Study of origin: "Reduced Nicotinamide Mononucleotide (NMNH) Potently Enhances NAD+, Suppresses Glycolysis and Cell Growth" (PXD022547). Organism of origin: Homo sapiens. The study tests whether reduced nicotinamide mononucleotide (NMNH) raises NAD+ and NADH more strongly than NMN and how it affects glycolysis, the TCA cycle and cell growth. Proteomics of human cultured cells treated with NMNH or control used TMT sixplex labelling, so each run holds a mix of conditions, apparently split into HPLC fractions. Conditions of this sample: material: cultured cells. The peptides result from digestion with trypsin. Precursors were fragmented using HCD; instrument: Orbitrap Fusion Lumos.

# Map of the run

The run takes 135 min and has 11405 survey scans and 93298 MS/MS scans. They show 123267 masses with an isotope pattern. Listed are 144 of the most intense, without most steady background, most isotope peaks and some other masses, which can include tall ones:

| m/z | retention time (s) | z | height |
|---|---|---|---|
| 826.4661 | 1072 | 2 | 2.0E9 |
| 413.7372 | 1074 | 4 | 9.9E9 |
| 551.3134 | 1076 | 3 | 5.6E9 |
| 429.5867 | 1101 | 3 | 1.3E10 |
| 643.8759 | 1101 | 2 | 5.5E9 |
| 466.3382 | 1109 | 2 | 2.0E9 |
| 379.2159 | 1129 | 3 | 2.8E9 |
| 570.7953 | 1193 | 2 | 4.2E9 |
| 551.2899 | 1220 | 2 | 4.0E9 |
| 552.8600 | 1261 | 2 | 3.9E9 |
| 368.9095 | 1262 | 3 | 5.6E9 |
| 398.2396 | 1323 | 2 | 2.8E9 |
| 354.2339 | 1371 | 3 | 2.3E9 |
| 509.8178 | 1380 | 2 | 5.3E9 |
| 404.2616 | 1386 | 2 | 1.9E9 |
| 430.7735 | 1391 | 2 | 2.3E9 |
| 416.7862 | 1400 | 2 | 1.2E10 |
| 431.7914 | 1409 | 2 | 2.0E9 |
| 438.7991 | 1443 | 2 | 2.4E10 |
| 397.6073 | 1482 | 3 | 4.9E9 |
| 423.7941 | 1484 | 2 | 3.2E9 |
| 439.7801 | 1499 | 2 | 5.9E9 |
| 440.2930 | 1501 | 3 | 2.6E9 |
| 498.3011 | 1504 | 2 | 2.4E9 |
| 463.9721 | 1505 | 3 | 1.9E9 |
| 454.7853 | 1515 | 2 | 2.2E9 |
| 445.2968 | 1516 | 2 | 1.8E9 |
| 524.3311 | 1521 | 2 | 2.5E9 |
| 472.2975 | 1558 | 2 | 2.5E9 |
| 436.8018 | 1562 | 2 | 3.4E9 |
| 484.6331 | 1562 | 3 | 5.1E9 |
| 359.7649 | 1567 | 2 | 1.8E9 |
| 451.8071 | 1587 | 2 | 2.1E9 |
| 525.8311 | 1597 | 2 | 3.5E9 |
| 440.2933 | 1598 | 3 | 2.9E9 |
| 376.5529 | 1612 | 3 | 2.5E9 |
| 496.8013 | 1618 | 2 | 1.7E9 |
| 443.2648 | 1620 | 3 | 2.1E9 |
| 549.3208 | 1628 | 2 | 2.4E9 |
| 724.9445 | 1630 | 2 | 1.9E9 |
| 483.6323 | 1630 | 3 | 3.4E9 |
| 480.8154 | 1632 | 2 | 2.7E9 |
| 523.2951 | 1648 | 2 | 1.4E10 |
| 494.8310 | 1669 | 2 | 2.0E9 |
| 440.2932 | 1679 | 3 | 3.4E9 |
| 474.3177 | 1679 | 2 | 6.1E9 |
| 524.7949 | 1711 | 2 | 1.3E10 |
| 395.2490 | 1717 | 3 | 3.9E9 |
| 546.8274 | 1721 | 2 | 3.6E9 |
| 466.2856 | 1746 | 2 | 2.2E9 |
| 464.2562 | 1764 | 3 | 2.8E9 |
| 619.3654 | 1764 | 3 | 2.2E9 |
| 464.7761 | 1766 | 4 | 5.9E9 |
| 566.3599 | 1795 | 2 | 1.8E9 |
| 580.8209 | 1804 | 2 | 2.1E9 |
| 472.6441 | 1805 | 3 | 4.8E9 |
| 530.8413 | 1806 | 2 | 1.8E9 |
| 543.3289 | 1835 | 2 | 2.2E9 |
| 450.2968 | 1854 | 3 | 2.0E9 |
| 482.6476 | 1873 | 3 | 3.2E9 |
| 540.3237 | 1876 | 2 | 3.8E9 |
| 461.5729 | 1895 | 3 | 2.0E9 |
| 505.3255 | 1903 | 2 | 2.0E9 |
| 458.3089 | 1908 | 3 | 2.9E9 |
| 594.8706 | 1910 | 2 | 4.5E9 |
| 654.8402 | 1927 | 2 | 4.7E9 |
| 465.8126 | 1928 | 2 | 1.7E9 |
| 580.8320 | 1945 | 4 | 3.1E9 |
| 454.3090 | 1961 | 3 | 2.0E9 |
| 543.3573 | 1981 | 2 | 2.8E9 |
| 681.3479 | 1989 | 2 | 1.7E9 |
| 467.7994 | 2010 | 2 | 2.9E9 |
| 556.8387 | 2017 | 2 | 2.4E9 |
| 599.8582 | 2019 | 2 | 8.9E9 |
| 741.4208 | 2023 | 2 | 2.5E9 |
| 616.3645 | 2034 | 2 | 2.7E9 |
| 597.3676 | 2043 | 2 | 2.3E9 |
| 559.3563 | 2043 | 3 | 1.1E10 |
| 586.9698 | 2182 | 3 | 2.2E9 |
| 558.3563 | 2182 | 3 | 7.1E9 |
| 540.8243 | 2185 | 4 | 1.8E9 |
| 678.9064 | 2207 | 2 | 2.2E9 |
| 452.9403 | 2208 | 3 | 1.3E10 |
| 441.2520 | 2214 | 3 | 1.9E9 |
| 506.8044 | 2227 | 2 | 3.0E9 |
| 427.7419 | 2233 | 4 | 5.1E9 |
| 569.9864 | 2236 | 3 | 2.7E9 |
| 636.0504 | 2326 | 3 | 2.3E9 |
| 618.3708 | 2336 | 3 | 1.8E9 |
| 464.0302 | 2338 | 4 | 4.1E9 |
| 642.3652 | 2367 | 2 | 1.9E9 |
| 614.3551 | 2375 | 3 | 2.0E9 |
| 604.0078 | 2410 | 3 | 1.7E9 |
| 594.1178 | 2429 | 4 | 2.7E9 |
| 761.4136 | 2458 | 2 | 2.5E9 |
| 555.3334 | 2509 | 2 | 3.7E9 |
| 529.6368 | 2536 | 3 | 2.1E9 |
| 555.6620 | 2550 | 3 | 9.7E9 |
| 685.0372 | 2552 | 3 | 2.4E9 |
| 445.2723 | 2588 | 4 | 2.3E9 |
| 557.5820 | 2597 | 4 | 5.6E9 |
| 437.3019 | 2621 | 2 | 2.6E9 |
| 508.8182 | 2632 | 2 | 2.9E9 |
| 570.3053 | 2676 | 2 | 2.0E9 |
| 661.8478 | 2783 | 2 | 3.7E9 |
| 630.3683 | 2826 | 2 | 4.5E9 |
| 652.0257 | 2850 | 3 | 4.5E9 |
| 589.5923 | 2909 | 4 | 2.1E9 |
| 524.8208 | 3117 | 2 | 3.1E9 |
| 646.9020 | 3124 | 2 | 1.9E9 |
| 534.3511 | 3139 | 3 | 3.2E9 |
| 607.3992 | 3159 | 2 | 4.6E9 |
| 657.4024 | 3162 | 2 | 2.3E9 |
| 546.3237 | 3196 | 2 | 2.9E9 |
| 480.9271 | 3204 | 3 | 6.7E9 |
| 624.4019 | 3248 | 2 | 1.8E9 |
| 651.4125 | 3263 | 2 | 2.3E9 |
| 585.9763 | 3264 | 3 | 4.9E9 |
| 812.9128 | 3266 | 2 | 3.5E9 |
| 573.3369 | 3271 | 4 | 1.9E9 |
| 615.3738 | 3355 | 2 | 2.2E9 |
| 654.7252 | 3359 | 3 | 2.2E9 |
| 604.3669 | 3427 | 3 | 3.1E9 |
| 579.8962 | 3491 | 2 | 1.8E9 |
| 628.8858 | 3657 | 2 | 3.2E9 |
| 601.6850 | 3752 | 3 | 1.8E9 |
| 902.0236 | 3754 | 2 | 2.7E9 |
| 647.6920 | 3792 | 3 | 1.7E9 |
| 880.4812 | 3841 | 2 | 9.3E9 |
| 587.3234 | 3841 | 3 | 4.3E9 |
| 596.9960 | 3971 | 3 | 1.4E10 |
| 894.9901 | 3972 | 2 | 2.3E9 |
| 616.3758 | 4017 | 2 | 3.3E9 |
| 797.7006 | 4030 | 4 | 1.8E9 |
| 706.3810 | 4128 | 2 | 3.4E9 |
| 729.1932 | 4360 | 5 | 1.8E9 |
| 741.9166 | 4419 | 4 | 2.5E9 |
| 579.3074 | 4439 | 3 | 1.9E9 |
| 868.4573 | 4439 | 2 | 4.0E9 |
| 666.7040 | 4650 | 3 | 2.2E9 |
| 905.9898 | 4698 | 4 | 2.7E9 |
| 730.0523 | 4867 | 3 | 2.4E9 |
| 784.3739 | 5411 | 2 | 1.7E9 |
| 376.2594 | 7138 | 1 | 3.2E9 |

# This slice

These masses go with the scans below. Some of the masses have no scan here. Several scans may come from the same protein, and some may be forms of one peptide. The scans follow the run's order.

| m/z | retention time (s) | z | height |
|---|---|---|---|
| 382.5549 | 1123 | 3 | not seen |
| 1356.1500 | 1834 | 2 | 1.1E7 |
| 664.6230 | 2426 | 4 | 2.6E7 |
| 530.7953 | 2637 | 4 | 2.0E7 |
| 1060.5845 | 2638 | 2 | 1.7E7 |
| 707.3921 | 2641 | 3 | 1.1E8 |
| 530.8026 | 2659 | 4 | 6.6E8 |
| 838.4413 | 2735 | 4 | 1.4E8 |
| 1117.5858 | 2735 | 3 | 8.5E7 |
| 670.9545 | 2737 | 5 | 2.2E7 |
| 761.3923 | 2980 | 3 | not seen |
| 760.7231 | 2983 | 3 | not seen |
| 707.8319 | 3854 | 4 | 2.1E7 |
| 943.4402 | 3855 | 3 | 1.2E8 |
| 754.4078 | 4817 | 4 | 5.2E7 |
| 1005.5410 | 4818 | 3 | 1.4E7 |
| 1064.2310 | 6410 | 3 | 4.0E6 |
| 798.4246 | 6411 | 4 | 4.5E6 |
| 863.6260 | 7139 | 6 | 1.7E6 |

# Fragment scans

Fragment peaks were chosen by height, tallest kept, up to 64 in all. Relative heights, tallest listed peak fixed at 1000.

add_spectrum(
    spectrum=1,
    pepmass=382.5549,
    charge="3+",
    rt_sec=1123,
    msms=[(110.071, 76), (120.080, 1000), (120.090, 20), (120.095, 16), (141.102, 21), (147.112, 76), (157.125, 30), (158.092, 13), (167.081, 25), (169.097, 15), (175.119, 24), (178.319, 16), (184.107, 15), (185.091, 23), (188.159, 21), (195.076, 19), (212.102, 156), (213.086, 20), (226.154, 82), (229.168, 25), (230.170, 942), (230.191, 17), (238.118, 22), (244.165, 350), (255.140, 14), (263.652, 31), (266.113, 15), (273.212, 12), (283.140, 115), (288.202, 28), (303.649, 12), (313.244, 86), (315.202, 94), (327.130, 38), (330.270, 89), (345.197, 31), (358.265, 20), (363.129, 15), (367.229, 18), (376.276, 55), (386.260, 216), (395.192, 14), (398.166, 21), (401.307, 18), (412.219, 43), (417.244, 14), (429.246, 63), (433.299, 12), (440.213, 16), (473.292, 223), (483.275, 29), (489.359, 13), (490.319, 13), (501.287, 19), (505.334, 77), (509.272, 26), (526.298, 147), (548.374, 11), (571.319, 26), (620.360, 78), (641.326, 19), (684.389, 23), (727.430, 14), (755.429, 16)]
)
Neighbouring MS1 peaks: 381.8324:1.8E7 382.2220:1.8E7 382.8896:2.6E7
Candidates: unknown

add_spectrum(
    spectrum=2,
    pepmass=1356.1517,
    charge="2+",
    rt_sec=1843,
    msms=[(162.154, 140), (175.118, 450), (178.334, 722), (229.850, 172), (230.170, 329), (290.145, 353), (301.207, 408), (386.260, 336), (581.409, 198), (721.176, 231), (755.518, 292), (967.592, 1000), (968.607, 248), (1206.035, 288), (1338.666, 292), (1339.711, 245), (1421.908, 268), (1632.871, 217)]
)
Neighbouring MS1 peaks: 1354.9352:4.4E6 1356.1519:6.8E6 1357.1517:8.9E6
Candidates:
* (+229.16)-APK(+229.16)PDGPGGGPGGSHMGGNYGDDR (0.60)
Assignments:
- 175.118: y1
- 230.170: tag ion
- 290.145: y2
- 301.207: b1
- 755.518: b3
- 967.592: b5
- 1206.035: y23++

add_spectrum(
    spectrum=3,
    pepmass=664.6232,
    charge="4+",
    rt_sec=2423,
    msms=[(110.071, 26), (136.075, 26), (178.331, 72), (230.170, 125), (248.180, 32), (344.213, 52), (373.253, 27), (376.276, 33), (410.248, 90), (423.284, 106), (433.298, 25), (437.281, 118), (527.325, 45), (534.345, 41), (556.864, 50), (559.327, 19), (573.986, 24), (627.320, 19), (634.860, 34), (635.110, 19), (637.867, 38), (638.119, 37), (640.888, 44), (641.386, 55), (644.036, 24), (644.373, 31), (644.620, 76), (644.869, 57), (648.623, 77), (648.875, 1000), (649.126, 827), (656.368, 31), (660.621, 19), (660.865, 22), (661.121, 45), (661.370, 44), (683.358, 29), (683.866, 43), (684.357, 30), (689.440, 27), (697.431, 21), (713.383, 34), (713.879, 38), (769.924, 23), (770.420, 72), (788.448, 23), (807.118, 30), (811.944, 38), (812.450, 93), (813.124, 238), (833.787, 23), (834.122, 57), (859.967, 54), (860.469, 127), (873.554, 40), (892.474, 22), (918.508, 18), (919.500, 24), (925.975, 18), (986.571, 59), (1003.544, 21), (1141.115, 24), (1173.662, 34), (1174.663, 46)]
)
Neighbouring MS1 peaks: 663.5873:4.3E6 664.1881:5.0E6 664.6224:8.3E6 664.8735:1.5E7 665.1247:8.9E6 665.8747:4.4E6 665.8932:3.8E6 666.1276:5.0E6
Candidates:
* (+229.16)-K(+229.16)TGQPM(+15.99)INLYTDRETGK(+229.16) (0.90)
Assignments:
- 136.075: imm. Y
- 230.170: tag ion
- 373.253: b3++
- 376.276: y1
- 410.248: y5++
- 433.298: y2
- 437.281: b4++
- 534.345: y3
- 559.327: b6++
- 648.623: parent-CH4SO++++
- 713.383: y10++
- 713.879: y10++ isotope
- 769.924: y11++
- 873.554: b4

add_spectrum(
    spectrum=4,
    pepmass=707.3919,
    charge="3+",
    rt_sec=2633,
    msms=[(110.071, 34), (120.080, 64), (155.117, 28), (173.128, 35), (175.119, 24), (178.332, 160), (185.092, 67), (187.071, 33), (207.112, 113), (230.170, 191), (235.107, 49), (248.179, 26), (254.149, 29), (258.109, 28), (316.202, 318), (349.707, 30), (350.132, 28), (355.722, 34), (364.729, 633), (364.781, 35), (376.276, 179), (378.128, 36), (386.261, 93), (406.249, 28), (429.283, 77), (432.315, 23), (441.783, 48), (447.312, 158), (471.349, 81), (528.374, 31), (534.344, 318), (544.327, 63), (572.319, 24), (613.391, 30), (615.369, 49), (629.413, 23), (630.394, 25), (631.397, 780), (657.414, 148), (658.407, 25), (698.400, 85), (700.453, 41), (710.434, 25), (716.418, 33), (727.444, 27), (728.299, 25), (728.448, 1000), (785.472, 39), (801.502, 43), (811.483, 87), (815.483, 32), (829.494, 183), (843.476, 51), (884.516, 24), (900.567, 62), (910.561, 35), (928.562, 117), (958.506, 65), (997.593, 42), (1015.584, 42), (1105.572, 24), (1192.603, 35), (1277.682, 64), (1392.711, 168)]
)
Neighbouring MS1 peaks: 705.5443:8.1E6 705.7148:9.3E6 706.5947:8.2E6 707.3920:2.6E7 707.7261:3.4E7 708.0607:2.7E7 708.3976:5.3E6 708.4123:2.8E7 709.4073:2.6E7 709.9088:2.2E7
Candidates:
* LK(+229.16)GEATVSFDDPPSAK(+229.16) (0.99)
Assignments:
- 120.080: imm. F
- 185.092: internal-PS
- 187.071: internal-GE
- 207.112: internal-SF-CO
- 230.170: tag ion
- 235.107: internal-SF
- 258.109: internal-GEA
- 316.202: y4++
- 350.132: internal-SFD
- 355.722: b5-H2O++
- 364.729: b5++
- 376.276: y1
- 378.128: internal-FDD
- 406.249: b6-H2O++
- 447.312: y2
- 471.349: b2
- 528.374: b3
- 534.344: y3
- 544.327: internal-K(+229.16)GE
- 613.391: y4-H2O
- 615.369: internal-K(+229.16)GEA
- 629.413: a4
- 631.397: y4
- 657.414: b4
- 700.453: a5
- 710.434: b5-H2O
- 728.448: b5
- 801.502: a6
- 811.483: b6-H2O
- 829.494: b6
- 843.476: y6
- 900.567: a7
- 910.561: b7-H2O
- 928.562: b7
- 958.506: y7
- 997.593: b8-H2O
- 1105.572: y8
- 1192.603: y9
- 1277.682: b10
- 1392.711: b11

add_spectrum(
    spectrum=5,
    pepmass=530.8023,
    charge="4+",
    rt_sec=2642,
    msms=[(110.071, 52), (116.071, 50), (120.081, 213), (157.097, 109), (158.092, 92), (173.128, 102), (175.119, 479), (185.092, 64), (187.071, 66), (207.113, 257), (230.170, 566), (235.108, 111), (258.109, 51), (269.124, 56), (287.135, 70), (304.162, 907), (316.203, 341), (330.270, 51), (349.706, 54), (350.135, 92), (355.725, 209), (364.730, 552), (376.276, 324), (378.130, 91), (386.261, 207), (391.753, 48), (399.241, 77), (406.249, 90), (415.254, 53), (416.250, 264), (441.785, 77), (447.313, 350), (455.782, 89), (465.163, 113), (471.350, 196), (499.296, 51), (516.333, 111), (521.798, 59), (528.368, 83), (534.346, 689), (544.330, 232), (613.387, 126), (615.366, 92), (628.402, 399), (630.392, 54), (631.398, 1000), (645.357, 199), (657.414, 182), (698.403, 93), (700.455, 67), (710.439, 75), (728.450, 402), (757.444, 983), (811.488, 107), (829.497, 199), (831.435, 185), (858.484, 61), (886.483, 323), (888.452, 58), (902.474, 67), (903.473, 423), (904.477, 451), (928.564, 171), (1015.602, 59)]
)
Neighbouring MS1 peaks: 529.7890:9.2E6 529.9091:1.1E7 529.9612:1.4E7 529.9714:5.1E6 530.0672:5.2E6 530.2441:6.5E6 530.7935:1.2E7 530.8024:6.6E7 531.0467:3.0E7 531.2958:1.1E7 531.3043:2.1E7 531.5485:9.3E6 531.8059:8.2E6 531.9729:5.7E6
The same neutral mass as scan 4, at another charge and at about the same time. The peaks in common include scan 4's b5++, b6, b7, y1, y2, y3, y4 and y4++.
Candidates:
* LK(+229.16)GEATVSFDDPPSAK(+229.16) (0.90)
Assignments:
- 120.081: imm. F
- 157.097: internal-PS-CO
- 185.092: internal-PS
- 187.071: internal-GE
- 207.113: internal-SF-CO
- 230.170: tag ion
- 235.108: internal-SF
- 258.109: internal-GEA
- 316.203: y4++
- 350.135: internal-SFD
- 355.725: b5-H2O++
- 364.730: b5++
- 376.276: y1
- 378.130: internal-FDD
- 406.249: b6-H2O++
- 415.254: b6++
- 447.313: y2
- 455.782: b7-H2O++
- 465.163: internal-SFDD
- 471.350: b2
- 499.296: b8-H2O++
- 516.333: y3-H2O
- 528.368: b3
- 534.346: y3
- 544.330: internal-K(+229.16)GE
- 613.387: y4-H2O
- 615.366: internal-K(+229.16)GEA
- 631.398: y4
- 657.414: b4
- 700.455: a5
- 710.439: b5-H2O
- 728.450: b5
- 811.488: b6-H2O
- 829.497: b6
- 928.564: b7
- 1015.602: b8

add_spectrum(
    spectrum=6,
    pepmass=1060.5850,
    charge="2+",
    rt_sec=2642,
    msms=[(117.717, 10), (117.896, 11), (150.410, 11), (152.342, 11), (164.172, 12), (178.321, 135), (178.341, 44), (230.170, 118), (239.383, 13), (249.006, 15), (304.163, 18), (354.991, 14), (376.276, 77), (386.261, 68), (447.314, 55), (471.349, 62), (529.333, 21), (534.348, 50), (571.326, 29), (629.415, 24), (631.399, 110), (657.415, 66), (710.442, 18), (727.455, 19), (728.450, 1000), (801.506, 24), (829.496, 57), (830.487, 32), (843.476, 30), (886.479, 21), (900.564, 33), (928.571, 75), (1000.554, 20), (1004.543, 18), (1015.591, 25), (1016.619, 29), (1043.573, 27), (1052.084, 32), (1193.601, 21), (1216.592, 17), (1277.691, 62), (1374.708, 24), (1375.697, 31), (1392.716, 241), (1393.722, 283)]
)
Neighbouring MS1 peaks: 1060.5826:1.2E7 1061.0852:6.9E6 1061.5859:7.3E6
Same neutral mass as scan 4, in a different charge state and at about the same time. Shared peaks include scan 4's b7, b10, b11, y1, y2, y3, y4 and y6.
Candidates:
* LK(+229.16)GEATVSFDDPPSAK(+229.16) (0.99)
Assignments:
- 230.170: tag ion
- 376.276: y1
- 447.314: y2
- 471.349: b2
- 534.348: y3
- 629.415: a4
- 631.399: y4
- 657.415: b4
- 710.442: b5-H2O
- 728.450: b5
- 801.506: a6
- 829.496: b6
- 843.476: y6
- 928.571: b7
- 1015.591: b8
- 1052.084: parent-NH3++
- 1277.691: b10
- 1374.708: b11-H2O
- 1375.697: b11-NH3
- 1392.716: b11
- 1393.722: b11 isotope

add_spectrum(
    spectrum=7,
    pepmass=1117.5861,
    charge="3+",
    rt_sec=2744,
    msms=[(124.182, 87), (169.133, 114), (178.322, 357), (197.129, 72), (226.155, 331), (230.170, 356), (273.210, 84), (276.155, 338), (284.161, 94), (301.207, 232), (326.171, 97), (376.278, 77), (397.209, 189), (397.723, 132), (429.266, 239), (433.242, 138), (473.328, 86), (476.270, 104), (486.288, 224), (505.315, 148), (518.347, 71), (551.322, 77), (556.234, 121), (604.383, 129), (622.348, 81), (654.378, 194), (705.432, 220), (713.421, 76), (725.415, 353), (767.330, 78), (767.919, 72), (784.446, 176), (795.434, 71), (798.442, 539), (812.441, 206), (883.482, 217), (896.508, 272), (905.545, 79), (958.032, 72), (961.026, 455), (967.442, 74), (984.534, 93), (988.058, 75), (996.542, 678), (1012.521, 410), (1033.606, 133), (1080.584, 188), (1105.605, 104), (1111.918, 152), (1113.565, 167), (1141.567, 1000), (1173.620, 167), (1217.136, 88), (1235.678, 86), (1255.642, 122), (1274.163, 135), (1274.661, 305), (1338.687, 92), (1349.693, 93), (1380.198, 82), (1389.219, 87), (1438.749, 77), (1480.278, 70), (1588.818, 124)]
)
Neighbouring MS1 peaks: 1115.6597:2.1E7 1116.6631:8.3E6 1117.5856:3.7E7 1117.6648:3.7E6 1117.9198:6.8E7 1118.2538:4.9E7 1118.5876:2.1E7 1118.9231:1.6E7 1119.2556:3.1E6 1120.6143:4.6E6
Candidates:
* AQGPAASAEEPK(+229.16)PVEAPAANSDQTVTVK(+229.16)E (0.90)
Assignments:
- 230.170: tag ion
- 505.315: y2
- 604.383: y3
- 705.432: y4
- 905.545: y6
- 1033.606: y7
- 1111.918: parent-NH3+++
- 1235.678: y9
- 1349.693: y10
- 1588.818: y13

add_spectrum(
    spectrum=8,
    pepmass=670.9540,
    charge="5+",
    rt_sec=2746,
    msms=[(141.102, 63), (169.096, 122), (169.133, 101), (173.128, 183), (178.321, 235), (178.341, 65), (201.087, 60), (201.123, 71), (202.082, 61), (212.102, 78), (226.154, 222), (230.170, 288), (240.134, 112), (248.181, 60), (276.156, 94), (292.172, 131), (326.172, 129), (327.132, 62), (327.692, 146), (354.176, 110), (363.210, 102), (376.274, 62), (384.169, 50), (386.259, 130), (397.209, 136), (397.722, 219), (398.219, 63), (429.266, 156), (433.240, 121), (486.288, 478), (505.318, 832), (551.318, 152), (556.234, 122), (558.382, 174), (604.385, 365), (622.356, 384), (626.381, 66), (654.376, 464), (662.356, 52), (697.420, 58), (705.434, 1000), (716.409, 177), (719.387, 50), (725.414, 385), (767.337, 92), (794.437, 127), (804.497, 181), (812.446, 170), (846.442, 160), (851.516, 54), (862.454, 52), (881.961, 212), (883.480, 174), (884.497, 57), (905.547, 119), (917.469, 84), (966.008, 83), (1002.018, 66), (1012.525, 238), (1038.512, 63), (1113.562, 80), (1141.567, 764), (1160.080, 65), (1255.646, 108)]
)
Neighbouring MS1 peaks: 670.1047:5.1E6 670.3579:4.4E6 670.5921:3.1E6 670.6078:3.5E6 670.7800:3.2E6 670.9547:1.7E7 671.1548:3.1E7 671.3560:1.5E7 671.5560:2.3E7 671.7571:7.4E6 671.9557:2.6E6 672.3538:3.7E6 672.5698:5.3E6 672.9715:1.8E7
The same neutral mass as scan 7, in a different charge state and at about the same time. The peaks in common include scan 7's y2, y3, y4 and y6.
Candidates:
* AQGPAASAEEPK(+229.16)PVEAPAANSDQTVTVK(+229.16)E (0.90)
Assignments:
- 230.170: tag ion
- 240.134: internal-PAA
- 326.172: internal-PVE
- 354.176: b4
- 397.209: internal-PVEA
- 505.318: y2
- 556.234: internal-PAANSD
- 558.382: internal-TVK(+229.16)
- 604.385: y3
- 705.434: y4
- 804.497: y5
- 846.442: b15++
- 851.516: internal-PK(+229.16)PVEA
- 881.961: b16++
- 905.547: y6
- 966.008: b18++

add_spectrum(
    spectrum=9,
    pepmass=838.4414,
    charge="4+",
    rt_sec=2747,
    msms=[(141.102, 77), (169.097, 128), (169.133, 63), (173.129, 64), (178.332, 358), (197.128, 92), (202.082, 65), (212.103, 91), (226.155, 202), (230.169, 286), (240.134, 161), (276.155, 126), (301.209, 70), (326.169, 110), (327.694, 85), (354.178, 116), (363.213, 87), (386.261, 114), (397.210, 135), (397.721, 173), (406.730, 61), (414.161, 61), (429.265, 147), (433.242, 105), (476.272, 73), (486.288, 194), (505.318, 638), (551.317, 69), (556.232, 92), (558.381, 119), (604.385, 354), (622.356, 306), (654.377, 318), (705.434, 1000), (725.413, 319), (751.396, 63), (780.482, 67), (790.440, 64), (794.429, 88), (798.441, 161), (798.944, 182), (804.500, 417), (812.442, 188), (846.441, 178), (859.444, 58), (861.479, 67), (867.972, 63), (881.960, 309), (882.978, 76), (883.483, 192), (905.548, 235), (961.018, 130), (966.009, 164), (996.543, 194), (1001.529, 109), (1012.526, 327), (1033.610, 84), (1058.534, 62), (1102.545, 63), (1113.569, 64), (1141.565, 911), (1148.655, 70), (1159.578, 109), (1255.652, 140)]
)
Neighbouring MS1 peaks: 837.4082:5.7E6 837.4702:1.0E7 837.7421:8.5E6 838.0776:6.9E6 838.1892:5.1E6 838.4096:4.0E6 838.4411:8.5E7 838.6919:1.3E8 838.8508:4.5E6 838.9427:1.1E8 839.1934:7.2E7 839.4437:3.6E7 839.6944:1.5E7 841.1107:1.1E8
The same neutral mass as scan 7, in a different charge state and at about the same time. The peaks in common include scan 7's y2, y3, y4, y6 and y7.
Candidates:
* AQGPAASAEEPK(+229.16)PVEAPAANSDQTVTVK(+229.16)E (0.90)
Assignments:
- 230.169: tag ion
- 240.134: internal-PAA
- 326.169: internal-PVE
- 354.178: b4
- 397.210: internal-PVEA
- 505.318: y2
- 556.232: internal-PAANSD
- 558.381: internal-TVK(+229.16)
- 604.385: y3
- 705.434: y4
- 780.482: internal-PK(+229.16)PVE
- 804.500: y5
- 846.441: b15++
- 881.960: b16++
- 905.548: y6
- 966.009: b18++
- 1001.529: b19++
- 1033.610: y7
- 1058.534: b20++
- 1159.578: b22++

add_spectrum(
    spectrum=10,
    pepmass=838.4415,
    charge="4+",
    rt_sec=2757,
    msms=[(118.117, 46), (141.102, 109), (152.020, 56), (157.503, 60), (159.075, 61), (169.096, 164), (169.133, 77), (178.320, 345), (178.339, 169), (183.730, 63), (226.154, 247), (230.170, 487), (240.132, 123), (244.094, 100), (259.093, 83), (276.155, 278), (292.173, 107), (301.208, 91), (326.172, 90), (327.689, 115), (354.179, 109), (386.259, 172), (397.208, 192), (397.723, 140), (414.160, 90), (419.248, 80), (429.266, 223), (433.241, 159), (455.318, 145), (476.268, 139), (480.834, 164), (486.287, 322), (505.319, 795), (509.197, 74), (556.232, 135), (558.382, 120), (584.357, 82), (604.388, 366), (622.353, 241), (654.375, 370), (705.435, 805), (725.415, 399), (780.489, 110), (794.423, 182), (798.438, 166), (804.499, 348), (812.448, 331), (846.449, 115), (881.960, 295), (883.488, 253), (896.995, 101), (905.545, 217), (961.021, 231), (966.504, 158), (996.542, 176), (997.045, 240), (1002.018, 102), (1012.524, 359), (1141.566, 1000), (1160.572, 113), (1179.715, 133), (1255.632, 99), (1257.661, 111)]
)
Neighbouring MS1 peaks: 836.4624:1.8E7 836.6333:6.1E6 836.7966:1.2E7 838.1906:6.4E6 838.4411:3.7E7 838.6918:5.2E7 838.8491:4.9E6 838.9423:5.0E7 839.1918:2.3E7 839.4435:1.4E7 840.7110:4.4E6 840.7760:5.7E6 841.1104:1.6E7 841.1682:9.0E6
Same precursor as scan 9 and at about the same time. Recurring here: that scan's b4, b15++, b16++, y2, y3, y4, y5 and y6.
Candidates:
* AQGPAASAEEPK(+229.16)PVEAPAANSDQTVTVK(+229.16)E (0.90)
Assignments:
- 230.170: tag ion
- 240.132: internal-PAA
- 326.172: internal-PVE
- 354.179: b4
- 397.208: internal-PVEA
- 505.319: y2
- 558.382: internal-TVK(+229.16)
- 584.357: internal-EPK(+229.16)
- 604.388: y3
- 705.435: y4
- 804.499: y5
- 846.449: b15++
- 881.960: b16++
- 905.545: y6

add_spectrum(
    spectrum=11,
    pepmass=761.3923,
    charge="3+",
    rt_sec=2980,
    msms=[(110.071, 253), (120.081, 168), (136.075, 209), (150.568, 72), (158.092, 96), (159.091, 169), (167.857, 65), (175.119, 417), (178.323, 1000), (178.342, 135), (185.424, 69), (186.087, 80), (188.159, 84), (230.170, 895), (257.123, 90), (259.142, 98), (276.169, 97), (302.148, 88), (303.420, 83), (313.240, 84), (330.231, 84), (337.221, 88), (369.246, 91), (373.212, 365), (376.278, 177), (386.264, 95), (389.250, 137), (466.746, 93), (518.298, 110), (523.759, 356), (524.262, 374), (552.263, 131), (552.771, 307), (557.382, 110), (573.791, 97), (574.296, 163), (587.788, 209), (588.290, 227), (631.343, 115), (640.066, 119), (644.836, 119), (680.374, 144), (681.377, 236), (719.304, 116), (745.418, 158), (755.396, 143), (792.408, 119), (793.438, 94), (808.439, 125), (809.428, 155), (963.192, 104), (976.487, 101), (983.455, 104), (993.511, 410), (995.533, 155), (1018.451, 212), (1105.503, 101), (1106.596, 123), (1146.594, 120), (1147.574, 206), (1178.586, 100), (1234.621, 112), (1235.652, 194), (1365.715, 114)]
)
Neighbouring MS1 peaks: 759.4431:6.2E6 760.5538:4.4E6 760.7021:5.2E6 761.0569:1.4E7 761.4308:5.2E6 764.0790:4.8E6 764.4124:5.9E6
Candidates:
* (+229.16)-RPFDGEDGALGQQQYLTR at M+2 (0.99)
Assignments:
- 120.081: imm. F
- 136.075: imm. Y
- 158.092: y1-NH3
- 175.119: y1
- 230.170: tag ion
- 259.142: y2-NH3
- 276.169: y2
- 373.212: b4++
- 389.250: y3
- 523.759: b7++
- 524.262: b7++ isotope
- 552.263: b8++
- 587.788: b9++
- 588.290: b9++ isotope
- 680.374: y5
- 681.377: y5 isotope
- 745.418: b4
- 808.439: y6
- 976.487: y8-NH3
- 993.511: y8
- 1106.596: y9

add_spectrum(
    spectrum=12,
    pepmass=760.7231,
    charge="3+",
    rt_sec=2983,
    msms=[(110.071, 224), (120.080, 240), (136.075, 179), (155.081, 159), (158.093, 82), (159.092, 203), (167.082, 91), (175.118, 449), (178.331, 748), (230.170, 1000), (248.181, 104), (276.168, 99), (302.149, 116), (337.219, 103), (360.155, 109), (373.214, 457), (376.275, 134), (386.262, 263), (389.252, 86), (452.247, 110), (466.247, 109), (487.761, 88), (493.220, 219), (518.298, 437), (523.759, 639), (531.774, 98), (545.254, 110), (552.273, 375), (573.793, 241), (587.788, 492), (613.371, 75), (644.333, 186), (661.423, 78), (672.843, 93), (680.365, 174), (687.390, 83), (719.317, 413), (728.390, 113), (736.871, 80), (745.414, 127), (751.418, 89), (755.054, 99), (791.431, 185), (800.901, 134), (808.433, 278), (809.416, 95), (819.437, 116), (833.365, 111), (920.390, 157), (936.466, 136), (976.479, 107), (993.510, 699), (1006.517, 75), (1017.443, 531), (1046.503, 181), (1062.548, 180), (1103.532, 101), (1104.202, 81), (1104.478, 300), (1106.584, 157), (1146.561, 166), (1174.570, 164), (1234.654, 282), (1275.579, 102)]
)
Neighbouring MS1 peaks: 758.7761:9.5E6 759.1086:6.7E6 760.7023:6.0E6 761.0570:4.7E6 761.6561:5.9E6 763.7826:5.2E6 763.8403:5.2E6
Candidates:
* (+229.16)-RPFDGEDGALGQQQYLTR (0.99)
Assignments:
- 120.080: imm. F
- 136.075: imm. Y
- 158.093: y1-NH3
- 175.118: y1
- 230.170: tag ion
- 276.168: y2
- 360.155: internal-PFD
- 373.214: b4++
- 389.252: y3
- 466.247: b6++
- 523.759: b7++
- 552.273: b8++
- 587.788: b9++
- 613.371: b3-NH3
- 644.333: b10++
- 672.843: b11++
- 680.365: y5
- 728.390: b4-NH3
- 736.871: b12++
- 745.414: b4
- 755.054: parent-NH3+++
- 800.901: b13++
- 808.433: y6
- 976.479: y8-NH3
- 993.510: y8
- 1046.503: b7
- 1103.532: b8
- 1106.584: y9
- 1174.570: b9
- 1234.654: y11

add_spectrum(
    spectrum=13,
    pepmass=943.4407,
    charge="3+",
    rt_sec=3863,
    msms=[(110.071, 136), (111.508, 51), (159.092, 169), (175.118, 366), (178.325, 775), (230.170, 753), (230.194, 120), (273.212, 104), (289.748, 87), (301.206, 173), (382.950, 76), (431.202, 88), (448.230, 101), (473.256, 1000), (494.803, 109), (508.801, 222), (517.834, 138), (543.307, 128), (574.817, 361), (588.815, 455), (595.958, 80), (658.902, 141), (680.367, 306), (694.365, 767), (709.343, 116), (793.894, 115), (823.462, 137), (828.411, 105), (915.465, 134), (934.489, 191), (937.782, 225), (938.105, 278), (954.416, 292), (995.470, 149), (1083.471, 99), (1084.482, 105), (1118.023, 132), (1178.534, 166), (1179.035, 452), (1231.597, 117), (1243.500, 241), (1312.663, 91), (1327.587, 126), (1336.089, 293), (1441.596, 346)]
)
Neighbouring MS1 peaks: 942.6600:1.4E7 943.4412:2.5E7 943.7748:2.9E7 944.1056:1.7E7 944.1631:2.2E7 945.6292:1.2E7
Candidates:
* (+229.16)-AGDWK(+229.16)C(+57.02)PNPTC(+57.02)ENMNFSWR (0.99)
Assignments:
- 159.092: imm. W
- 175.118: y1
- 230.170: tag ion
- 273.212: a1
- 301.206: b1
- 431.202: y3-NH3
- 448.230: y3
- 473.256: b3
- 508.801: b5++
- 588.815: b6++
- 694.365: b8++
- 709.343: y5
- 954.416: y7
- 1083.471: y8
- 1084.482: y8 isotope
- 1178.534: y16++
- 1179.035: y16++ isotope
- 1243.500: y9
- 1327.587: b18++
- 1441.596: y11

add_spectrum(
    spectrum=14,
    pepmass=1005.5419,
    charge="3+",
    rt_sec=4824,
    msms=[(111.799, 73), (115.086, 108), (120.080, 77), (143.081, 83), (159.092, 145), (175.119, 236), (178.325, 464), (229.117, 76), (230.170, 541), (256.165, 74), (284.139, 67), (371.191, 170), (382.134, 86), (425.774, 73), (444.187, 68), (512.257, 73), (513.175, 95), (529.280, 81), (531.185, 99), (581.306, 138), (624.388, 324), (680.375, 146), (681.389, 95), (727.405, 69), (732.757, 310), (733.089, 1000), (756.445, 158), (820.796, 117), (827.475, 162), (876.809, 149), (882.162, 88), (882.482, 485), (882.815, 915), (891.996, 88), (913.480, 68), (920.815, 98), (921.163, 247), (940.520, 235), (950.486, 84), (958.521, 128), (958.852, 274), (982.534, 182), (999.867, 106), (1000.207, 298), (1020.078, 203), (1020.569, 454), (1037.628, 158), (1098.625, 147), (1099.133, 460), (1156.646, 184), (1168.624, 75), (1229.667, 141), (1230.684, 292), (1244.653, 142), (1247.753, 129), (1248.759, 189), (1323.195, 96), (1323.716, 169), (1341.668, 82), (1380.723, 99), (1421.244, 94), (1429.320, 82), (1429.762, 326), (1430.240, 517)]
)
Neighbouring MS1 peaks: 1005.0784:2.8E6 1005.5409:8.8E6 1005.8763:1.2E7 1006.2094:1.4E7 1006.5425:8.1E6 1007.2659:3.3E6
Candidates:
* AAIDWFDGK(+229.16)EFSGNPIK(+229.16)VSFATR (0.90)
Assignments:
- 115.086: a2
- 120.080: imm. F
- 143.081: b2
- 159.092: imm. W
- 175.119: y1
- 230.170: tag ion
- 256.165: b3
- 371.191: b4
- 581.306: y5
- 624.388: y9++
- 680.375: y6
- 882.482: y14-H2O++
- 999.867: parent-NH3+++
- 1000.207: parent-NH3+++ isotope
- 1037.628: y7
- 1098.625: y16++
- 1229.667: y18++
- 1247.753: y9
- 1248.759: y9 isotope

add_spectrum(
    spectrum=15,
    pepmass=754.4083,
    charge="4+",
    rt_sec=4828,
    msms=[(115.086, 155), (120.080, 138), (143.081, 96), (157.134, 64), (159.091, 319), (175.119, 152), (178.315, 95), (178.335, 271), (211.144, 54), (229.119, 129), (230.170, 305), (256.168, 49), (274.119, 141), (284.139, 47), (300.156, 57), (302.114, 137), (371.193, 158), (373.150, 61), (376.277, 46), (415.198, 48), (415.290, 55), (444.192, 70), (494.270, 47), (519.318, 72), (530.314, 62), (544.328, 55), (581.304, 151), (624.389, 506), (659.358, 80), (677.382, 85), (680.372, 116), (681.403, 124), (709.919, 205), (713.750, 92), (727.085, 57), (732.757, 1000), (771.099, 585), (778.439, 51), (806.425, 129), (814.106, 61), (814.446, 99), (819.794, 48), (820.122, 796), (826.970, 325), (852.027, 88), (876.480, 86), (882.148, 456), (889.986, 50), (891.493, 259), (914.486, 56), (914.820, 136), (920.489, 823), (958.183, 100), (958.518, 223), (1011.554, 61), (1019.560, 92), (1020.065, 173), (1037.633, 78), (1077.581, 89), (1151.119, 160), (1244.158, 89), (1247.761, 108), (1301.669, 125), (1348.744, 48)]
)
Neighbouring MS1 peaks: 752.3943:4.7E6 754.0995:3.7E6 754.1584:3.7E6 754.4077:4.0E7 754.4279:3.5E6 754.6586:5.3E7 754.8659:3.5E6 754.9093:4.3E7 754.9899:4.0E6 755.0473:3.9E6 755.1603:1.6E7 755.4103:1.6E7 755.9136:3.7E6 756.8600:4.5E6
Same neutral mass as scan 14, at another charge and at about the same time. The peaks in common include scan 14's b3, b4, y1, y5, y6, y7, y9 and y9++.
Candidates:
* AAIDWFDGK(+229.16)EFSGNPIK(+229.16)VSFATR (0.99)
Assignments:
- 115.086: a2
- 120.080: imm. F
- 143.081: b2
- 159.091: imm. W
- 175.119: y1
- 211.144: internal-PI
- 229.119: internal-ID
- 230.170: tag ion
- 256.168: b3
- 274.119: internal-DW-CO
- 300.156: internal-AID
- 302.114: internal-DW
- 371.193: b4
- 415.198: internal-IDW
- 415.290: internal-GK(+229.16)
- 494.270: y4
- 519.318: y7++
- 530.314: internal-DGK(+229.16)
- 544.328: internal-GK(+229.16)E
- 581.304: y5
- 624.389: y9++
- 659.358: internal-DGK(+229.16)E
- 677.382: internal-FDGK(+229.16)
- 680.372: y6
- 681.403: y10++
- 709.919: y11++
- 713.750: y15+++
- 732.757: y16+++
- 771.099: y17+++
- 820.122: y18+++
- 826.970: y13++
- 882.148: y19+++
- 891.493: y14++
- 920.489: y20+++
- 958.183: y21+++
- 958.518: y21+++ isotope
- 1037.633: y7
- 1247.761: y9

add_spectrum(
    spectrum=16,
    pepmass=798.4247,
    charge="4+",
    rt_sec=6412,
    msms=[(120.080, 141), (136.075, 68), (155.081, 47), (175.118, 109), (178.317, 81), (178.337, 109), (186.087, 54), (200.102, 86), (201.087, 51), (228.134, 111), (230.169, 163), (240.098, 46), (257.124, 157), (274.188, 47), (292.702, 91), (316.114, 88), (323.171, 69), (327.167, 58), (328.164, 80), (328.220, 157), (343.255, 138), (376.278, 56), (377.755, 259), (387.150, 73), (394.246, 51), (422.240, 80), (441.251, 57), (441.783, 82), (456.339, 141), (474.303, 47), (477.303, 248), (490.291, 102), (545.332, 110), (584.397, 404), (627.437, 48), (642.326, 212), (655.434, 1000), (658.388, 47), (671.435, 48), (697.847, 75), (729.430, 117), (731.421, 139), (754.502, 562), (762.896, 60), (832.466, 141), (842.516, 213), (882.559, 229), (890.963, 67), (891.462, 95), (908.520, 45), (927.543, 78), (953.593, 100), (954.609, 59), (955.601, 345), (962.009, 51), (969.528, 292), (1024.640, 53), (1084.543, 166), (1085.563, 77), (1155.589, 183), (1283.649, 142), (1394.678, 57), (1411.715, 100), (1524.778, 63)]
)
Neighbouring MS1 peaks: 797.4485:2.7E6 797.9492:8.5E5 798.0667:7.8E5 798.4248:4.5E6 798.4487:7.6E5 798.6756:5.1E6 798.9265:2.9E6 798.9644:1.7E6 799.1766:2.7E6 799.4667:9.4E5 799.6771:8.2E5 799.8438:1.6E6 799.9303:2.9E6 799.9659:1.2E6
Candidates:
* (+229.16)-ILQAVQAAEDAAGQALQQADHTWATVVR (0.99)
Assignments:
- 175.118: y1
- 186.087: internal-GQ
- 200.102: internal-QA
- 201.087: internal-AE
- 228.134: internal-VQ
- 230.169: tag ion
- 257.124: internal-QQ
- 274.188: y2
- 316.114: internal-AED
- 328.164: internal-QQA
- 343.255: b1
- 387.150: internal-AAED
- 456.339: b2
- 474.303: y4
- 545.332: y5
- 584.397: b3
- 627.437: a4
- 642.326: y11++
- 655.434: b4
- 697.847: y12-NH3++
- 731.421: y6
- 754.502: b5
- 762.896: y13++
- 832.466: y7
- 882.559: b6
- 890.963: y16++
- 891.462: y16++ isotope
- 953.593: b7
- 962.009: y18++
- 969.528: y8
- 1024.640: b8
- 1084.543: y9
- 1155.589: y10
- 1283.649: y11
- 1394.678: y12-NH3
- 1411.715: y12
- 1524.778: y13

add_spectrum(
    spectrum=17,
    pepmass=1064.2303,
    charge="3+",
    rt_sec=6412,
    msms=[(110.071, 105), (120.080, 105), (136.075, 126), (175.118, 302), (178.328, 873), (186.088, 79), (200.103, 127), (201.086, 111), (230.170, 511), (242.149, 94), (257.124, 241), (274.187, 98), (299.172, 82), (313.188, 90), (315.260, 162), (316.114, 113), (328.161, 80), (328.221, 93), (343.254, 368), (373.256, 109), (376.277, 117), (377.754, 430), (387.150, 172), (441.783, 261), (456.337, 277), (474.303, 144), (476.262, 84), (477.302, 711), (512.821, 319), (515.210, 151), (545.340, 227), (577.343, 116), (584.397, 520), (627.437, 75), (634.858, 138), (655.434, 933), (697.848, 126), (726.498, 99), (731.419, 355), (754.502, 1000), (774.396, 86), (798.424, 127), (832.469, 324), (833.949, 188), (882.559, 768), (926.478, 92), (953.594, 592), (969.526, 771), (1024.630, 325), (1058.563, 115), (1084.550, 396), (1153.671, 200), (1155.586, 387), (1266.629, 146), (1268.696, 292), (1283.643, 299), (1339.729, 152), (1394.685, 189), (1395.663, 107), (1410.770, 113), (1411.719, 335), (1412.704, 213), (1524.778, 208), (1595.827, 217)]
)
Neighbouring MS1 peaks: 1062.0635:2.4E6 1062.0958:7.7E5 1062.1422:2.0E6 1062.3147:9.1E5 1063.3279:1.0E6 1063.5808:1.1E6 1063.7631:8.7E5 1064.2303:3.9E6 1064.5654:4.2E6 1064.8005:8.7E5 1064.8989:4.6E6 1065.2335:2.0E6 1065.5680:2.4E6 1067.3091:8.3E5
The same neutral mass as scan 16, at another charge and at about the same time. Recurring here: that scan's y6, y7, y8, y9, y10, y11, y12 and y13.
Candidates:
* (+229.16)-ILQAVQAAEDAAGQALQQADHTWATVVR (0.99)
Assignments:
- 110.071: imm. H
- 175.118: y1
- 186.088: internal-GQ
- 200.103: internal-QA
- 201.086: internal-AE
- 230.170: tag ion
- 242.149: internal-LQ
- 257.124: internal-QQ
- 274.187: y2
- 299.172: internal-QAV
- 313.188: internal-LQA
- 315.260: a1
- 316.114: internal-AED
- 328.161: internal-QQA
- 343.254: b1
- 373.256: y3
- 387.150: internal-AAED
- 456.337: b2
- 474.303: y4
- 476.262: y8-H2O++
- 545.340: y5
- 584.397: b3
- 627.437: a4
- 655.434: b4
- 697.848: y12-NH3++
- 731.419: y6
- 754.502: b5
- 798.424: y14++
- 832.469: y7
- 882.559: b6
- 926.478: y17++
- 953.594: b7
- 969.526: y8
- 1024.630: b8
- 1058.563: parent-NH3+++
- 1084.550: y9
- 1153.671: b9
- 1155.586: y10
- 1266.629: y11-NH3
- 1268.696: b10
- 1283.643: y11
- 1339.729: b11
- 1394.685: y12-NH3
- 1410.770: b12
- 1411.719: y12
- 1524.778: y13
- 1595.827: y14

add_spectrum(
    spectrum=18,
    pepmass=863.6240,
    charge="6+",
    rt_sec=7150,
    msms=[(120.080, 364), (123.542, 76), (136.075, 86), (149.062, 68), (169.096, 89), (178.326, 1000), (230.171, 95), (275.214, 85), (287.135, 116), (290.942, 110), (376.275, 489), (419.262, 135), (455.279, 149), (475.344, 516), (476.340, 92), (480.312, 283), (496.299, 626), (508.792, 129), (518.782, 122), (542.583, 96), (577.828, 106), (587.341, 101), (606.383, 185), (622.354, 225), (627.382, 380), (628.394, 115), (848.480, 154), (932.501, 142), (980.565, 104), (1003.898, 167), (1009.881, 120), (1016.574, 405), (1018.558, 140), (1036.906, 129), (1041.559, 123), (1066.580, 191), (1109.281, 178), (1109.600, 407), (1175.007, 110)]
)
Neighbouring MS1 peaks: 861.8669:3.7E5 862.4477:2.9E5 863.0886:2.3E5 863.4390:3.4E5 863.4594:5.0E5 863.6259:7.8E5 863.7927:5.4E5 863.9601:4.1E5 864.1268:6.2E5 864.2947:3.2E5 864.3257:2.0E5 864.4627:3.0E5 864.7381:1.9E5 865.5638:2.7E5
Candidates: no reliable match

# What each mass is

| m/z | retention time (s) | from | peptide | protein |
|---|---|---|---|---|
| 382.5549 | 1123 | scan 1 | not assigned | - |
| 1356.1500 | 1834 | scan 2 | (+229.16)-APK(+229.16)PDGPGGGPGGSHMGGNYGDDR (uncertain) | FUS, if the peptide is right |
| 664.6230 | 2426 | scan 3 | (+229.16)-K(+229.16)TGQPM(+15.99)INLYTDRETGK(+229.16) | FUS |
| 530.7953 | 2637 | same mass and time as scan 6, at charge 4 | LK(+229.16)GEATVSFDDPPSAK(+229.16) | FUS |
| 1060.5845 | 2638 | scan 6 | LK(+229.16)GEATVSFDDPPSAK(+229.16) | FUS |
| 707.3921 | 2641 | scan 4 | LK(+229.16)GEATVSFDDPPSAK(+229.16) | FUS |
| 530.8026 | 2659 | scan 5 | LK(+229.16)GEATVSFDDPPSAK(+229.16) | FUS |
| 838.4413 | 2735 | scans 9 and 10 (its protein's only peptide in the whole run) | AQGPAASAEEPK(+229.16)PVEAPAANSDQTVTVK(+229.16)E | BASP1 (rests on one peptide) |
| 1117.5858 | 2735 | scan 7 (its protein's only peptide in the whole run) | AQGPAASAEEPK(+229.16)PVEAPAANSDQTVTVK(+229.16)E | BASP1 (rests on one peptide) |
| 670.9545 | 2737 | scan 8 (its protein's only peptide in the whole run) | AQGPAASAEEPK(+229.16)PVEAPAANSDQTVTVK(+229.16)E | BASP1 (rests on one peptide) |
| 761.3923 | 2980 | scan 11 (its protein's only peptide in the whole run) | (+229.16)-RPFDGEDGALGQQQYLTR at M+2 | CHD9 (rests on one peptide) |
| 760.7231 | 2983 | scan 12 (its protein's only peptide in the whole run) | (+229.16)-RPFDGEDGALGQQQYLTR | CHD9 (rests on one peptide) |
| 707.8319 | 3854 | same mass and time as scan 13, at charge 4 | (+229.16)-AGDWK(+229.16)C(+57.02)PNPTC(+57.02)ENMNFSWR | FUS |
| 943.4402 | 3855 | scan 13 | (+229.16)-AGDWK(+229.16)C(+57.02)PNPTC(+57.02)ENMNFSWR | FUS |
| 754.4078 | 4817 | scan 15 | AAIDWFDGK(+229.16)EFSGNPIK(+229.16)VSFATR | FUS |
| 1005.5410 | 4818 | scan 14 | AAIDWFDGK(+229.16)EFSGNPIK(+229.16)VSFATR | FUS |
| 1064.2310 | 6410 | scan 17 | (+229.16)-ILQAVQAAEDAAGQALQQADHTWATVVR | LAMA5 |
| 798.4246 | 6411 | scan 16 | (+229.16)-ILQAVQAAEDAAGQALQQADHTWATVVR | LAMA5 |
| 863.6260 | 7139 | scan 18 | not assigned | - |

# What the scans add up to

- Scans 3, 4, 5, 6, 13, 14 and 15: 4 peptides of RNA-binding protein FUS (FUS, P35637). These scans cover residues 316-371 and 423-441 of its 526 residues. Scan 2 may belong here too.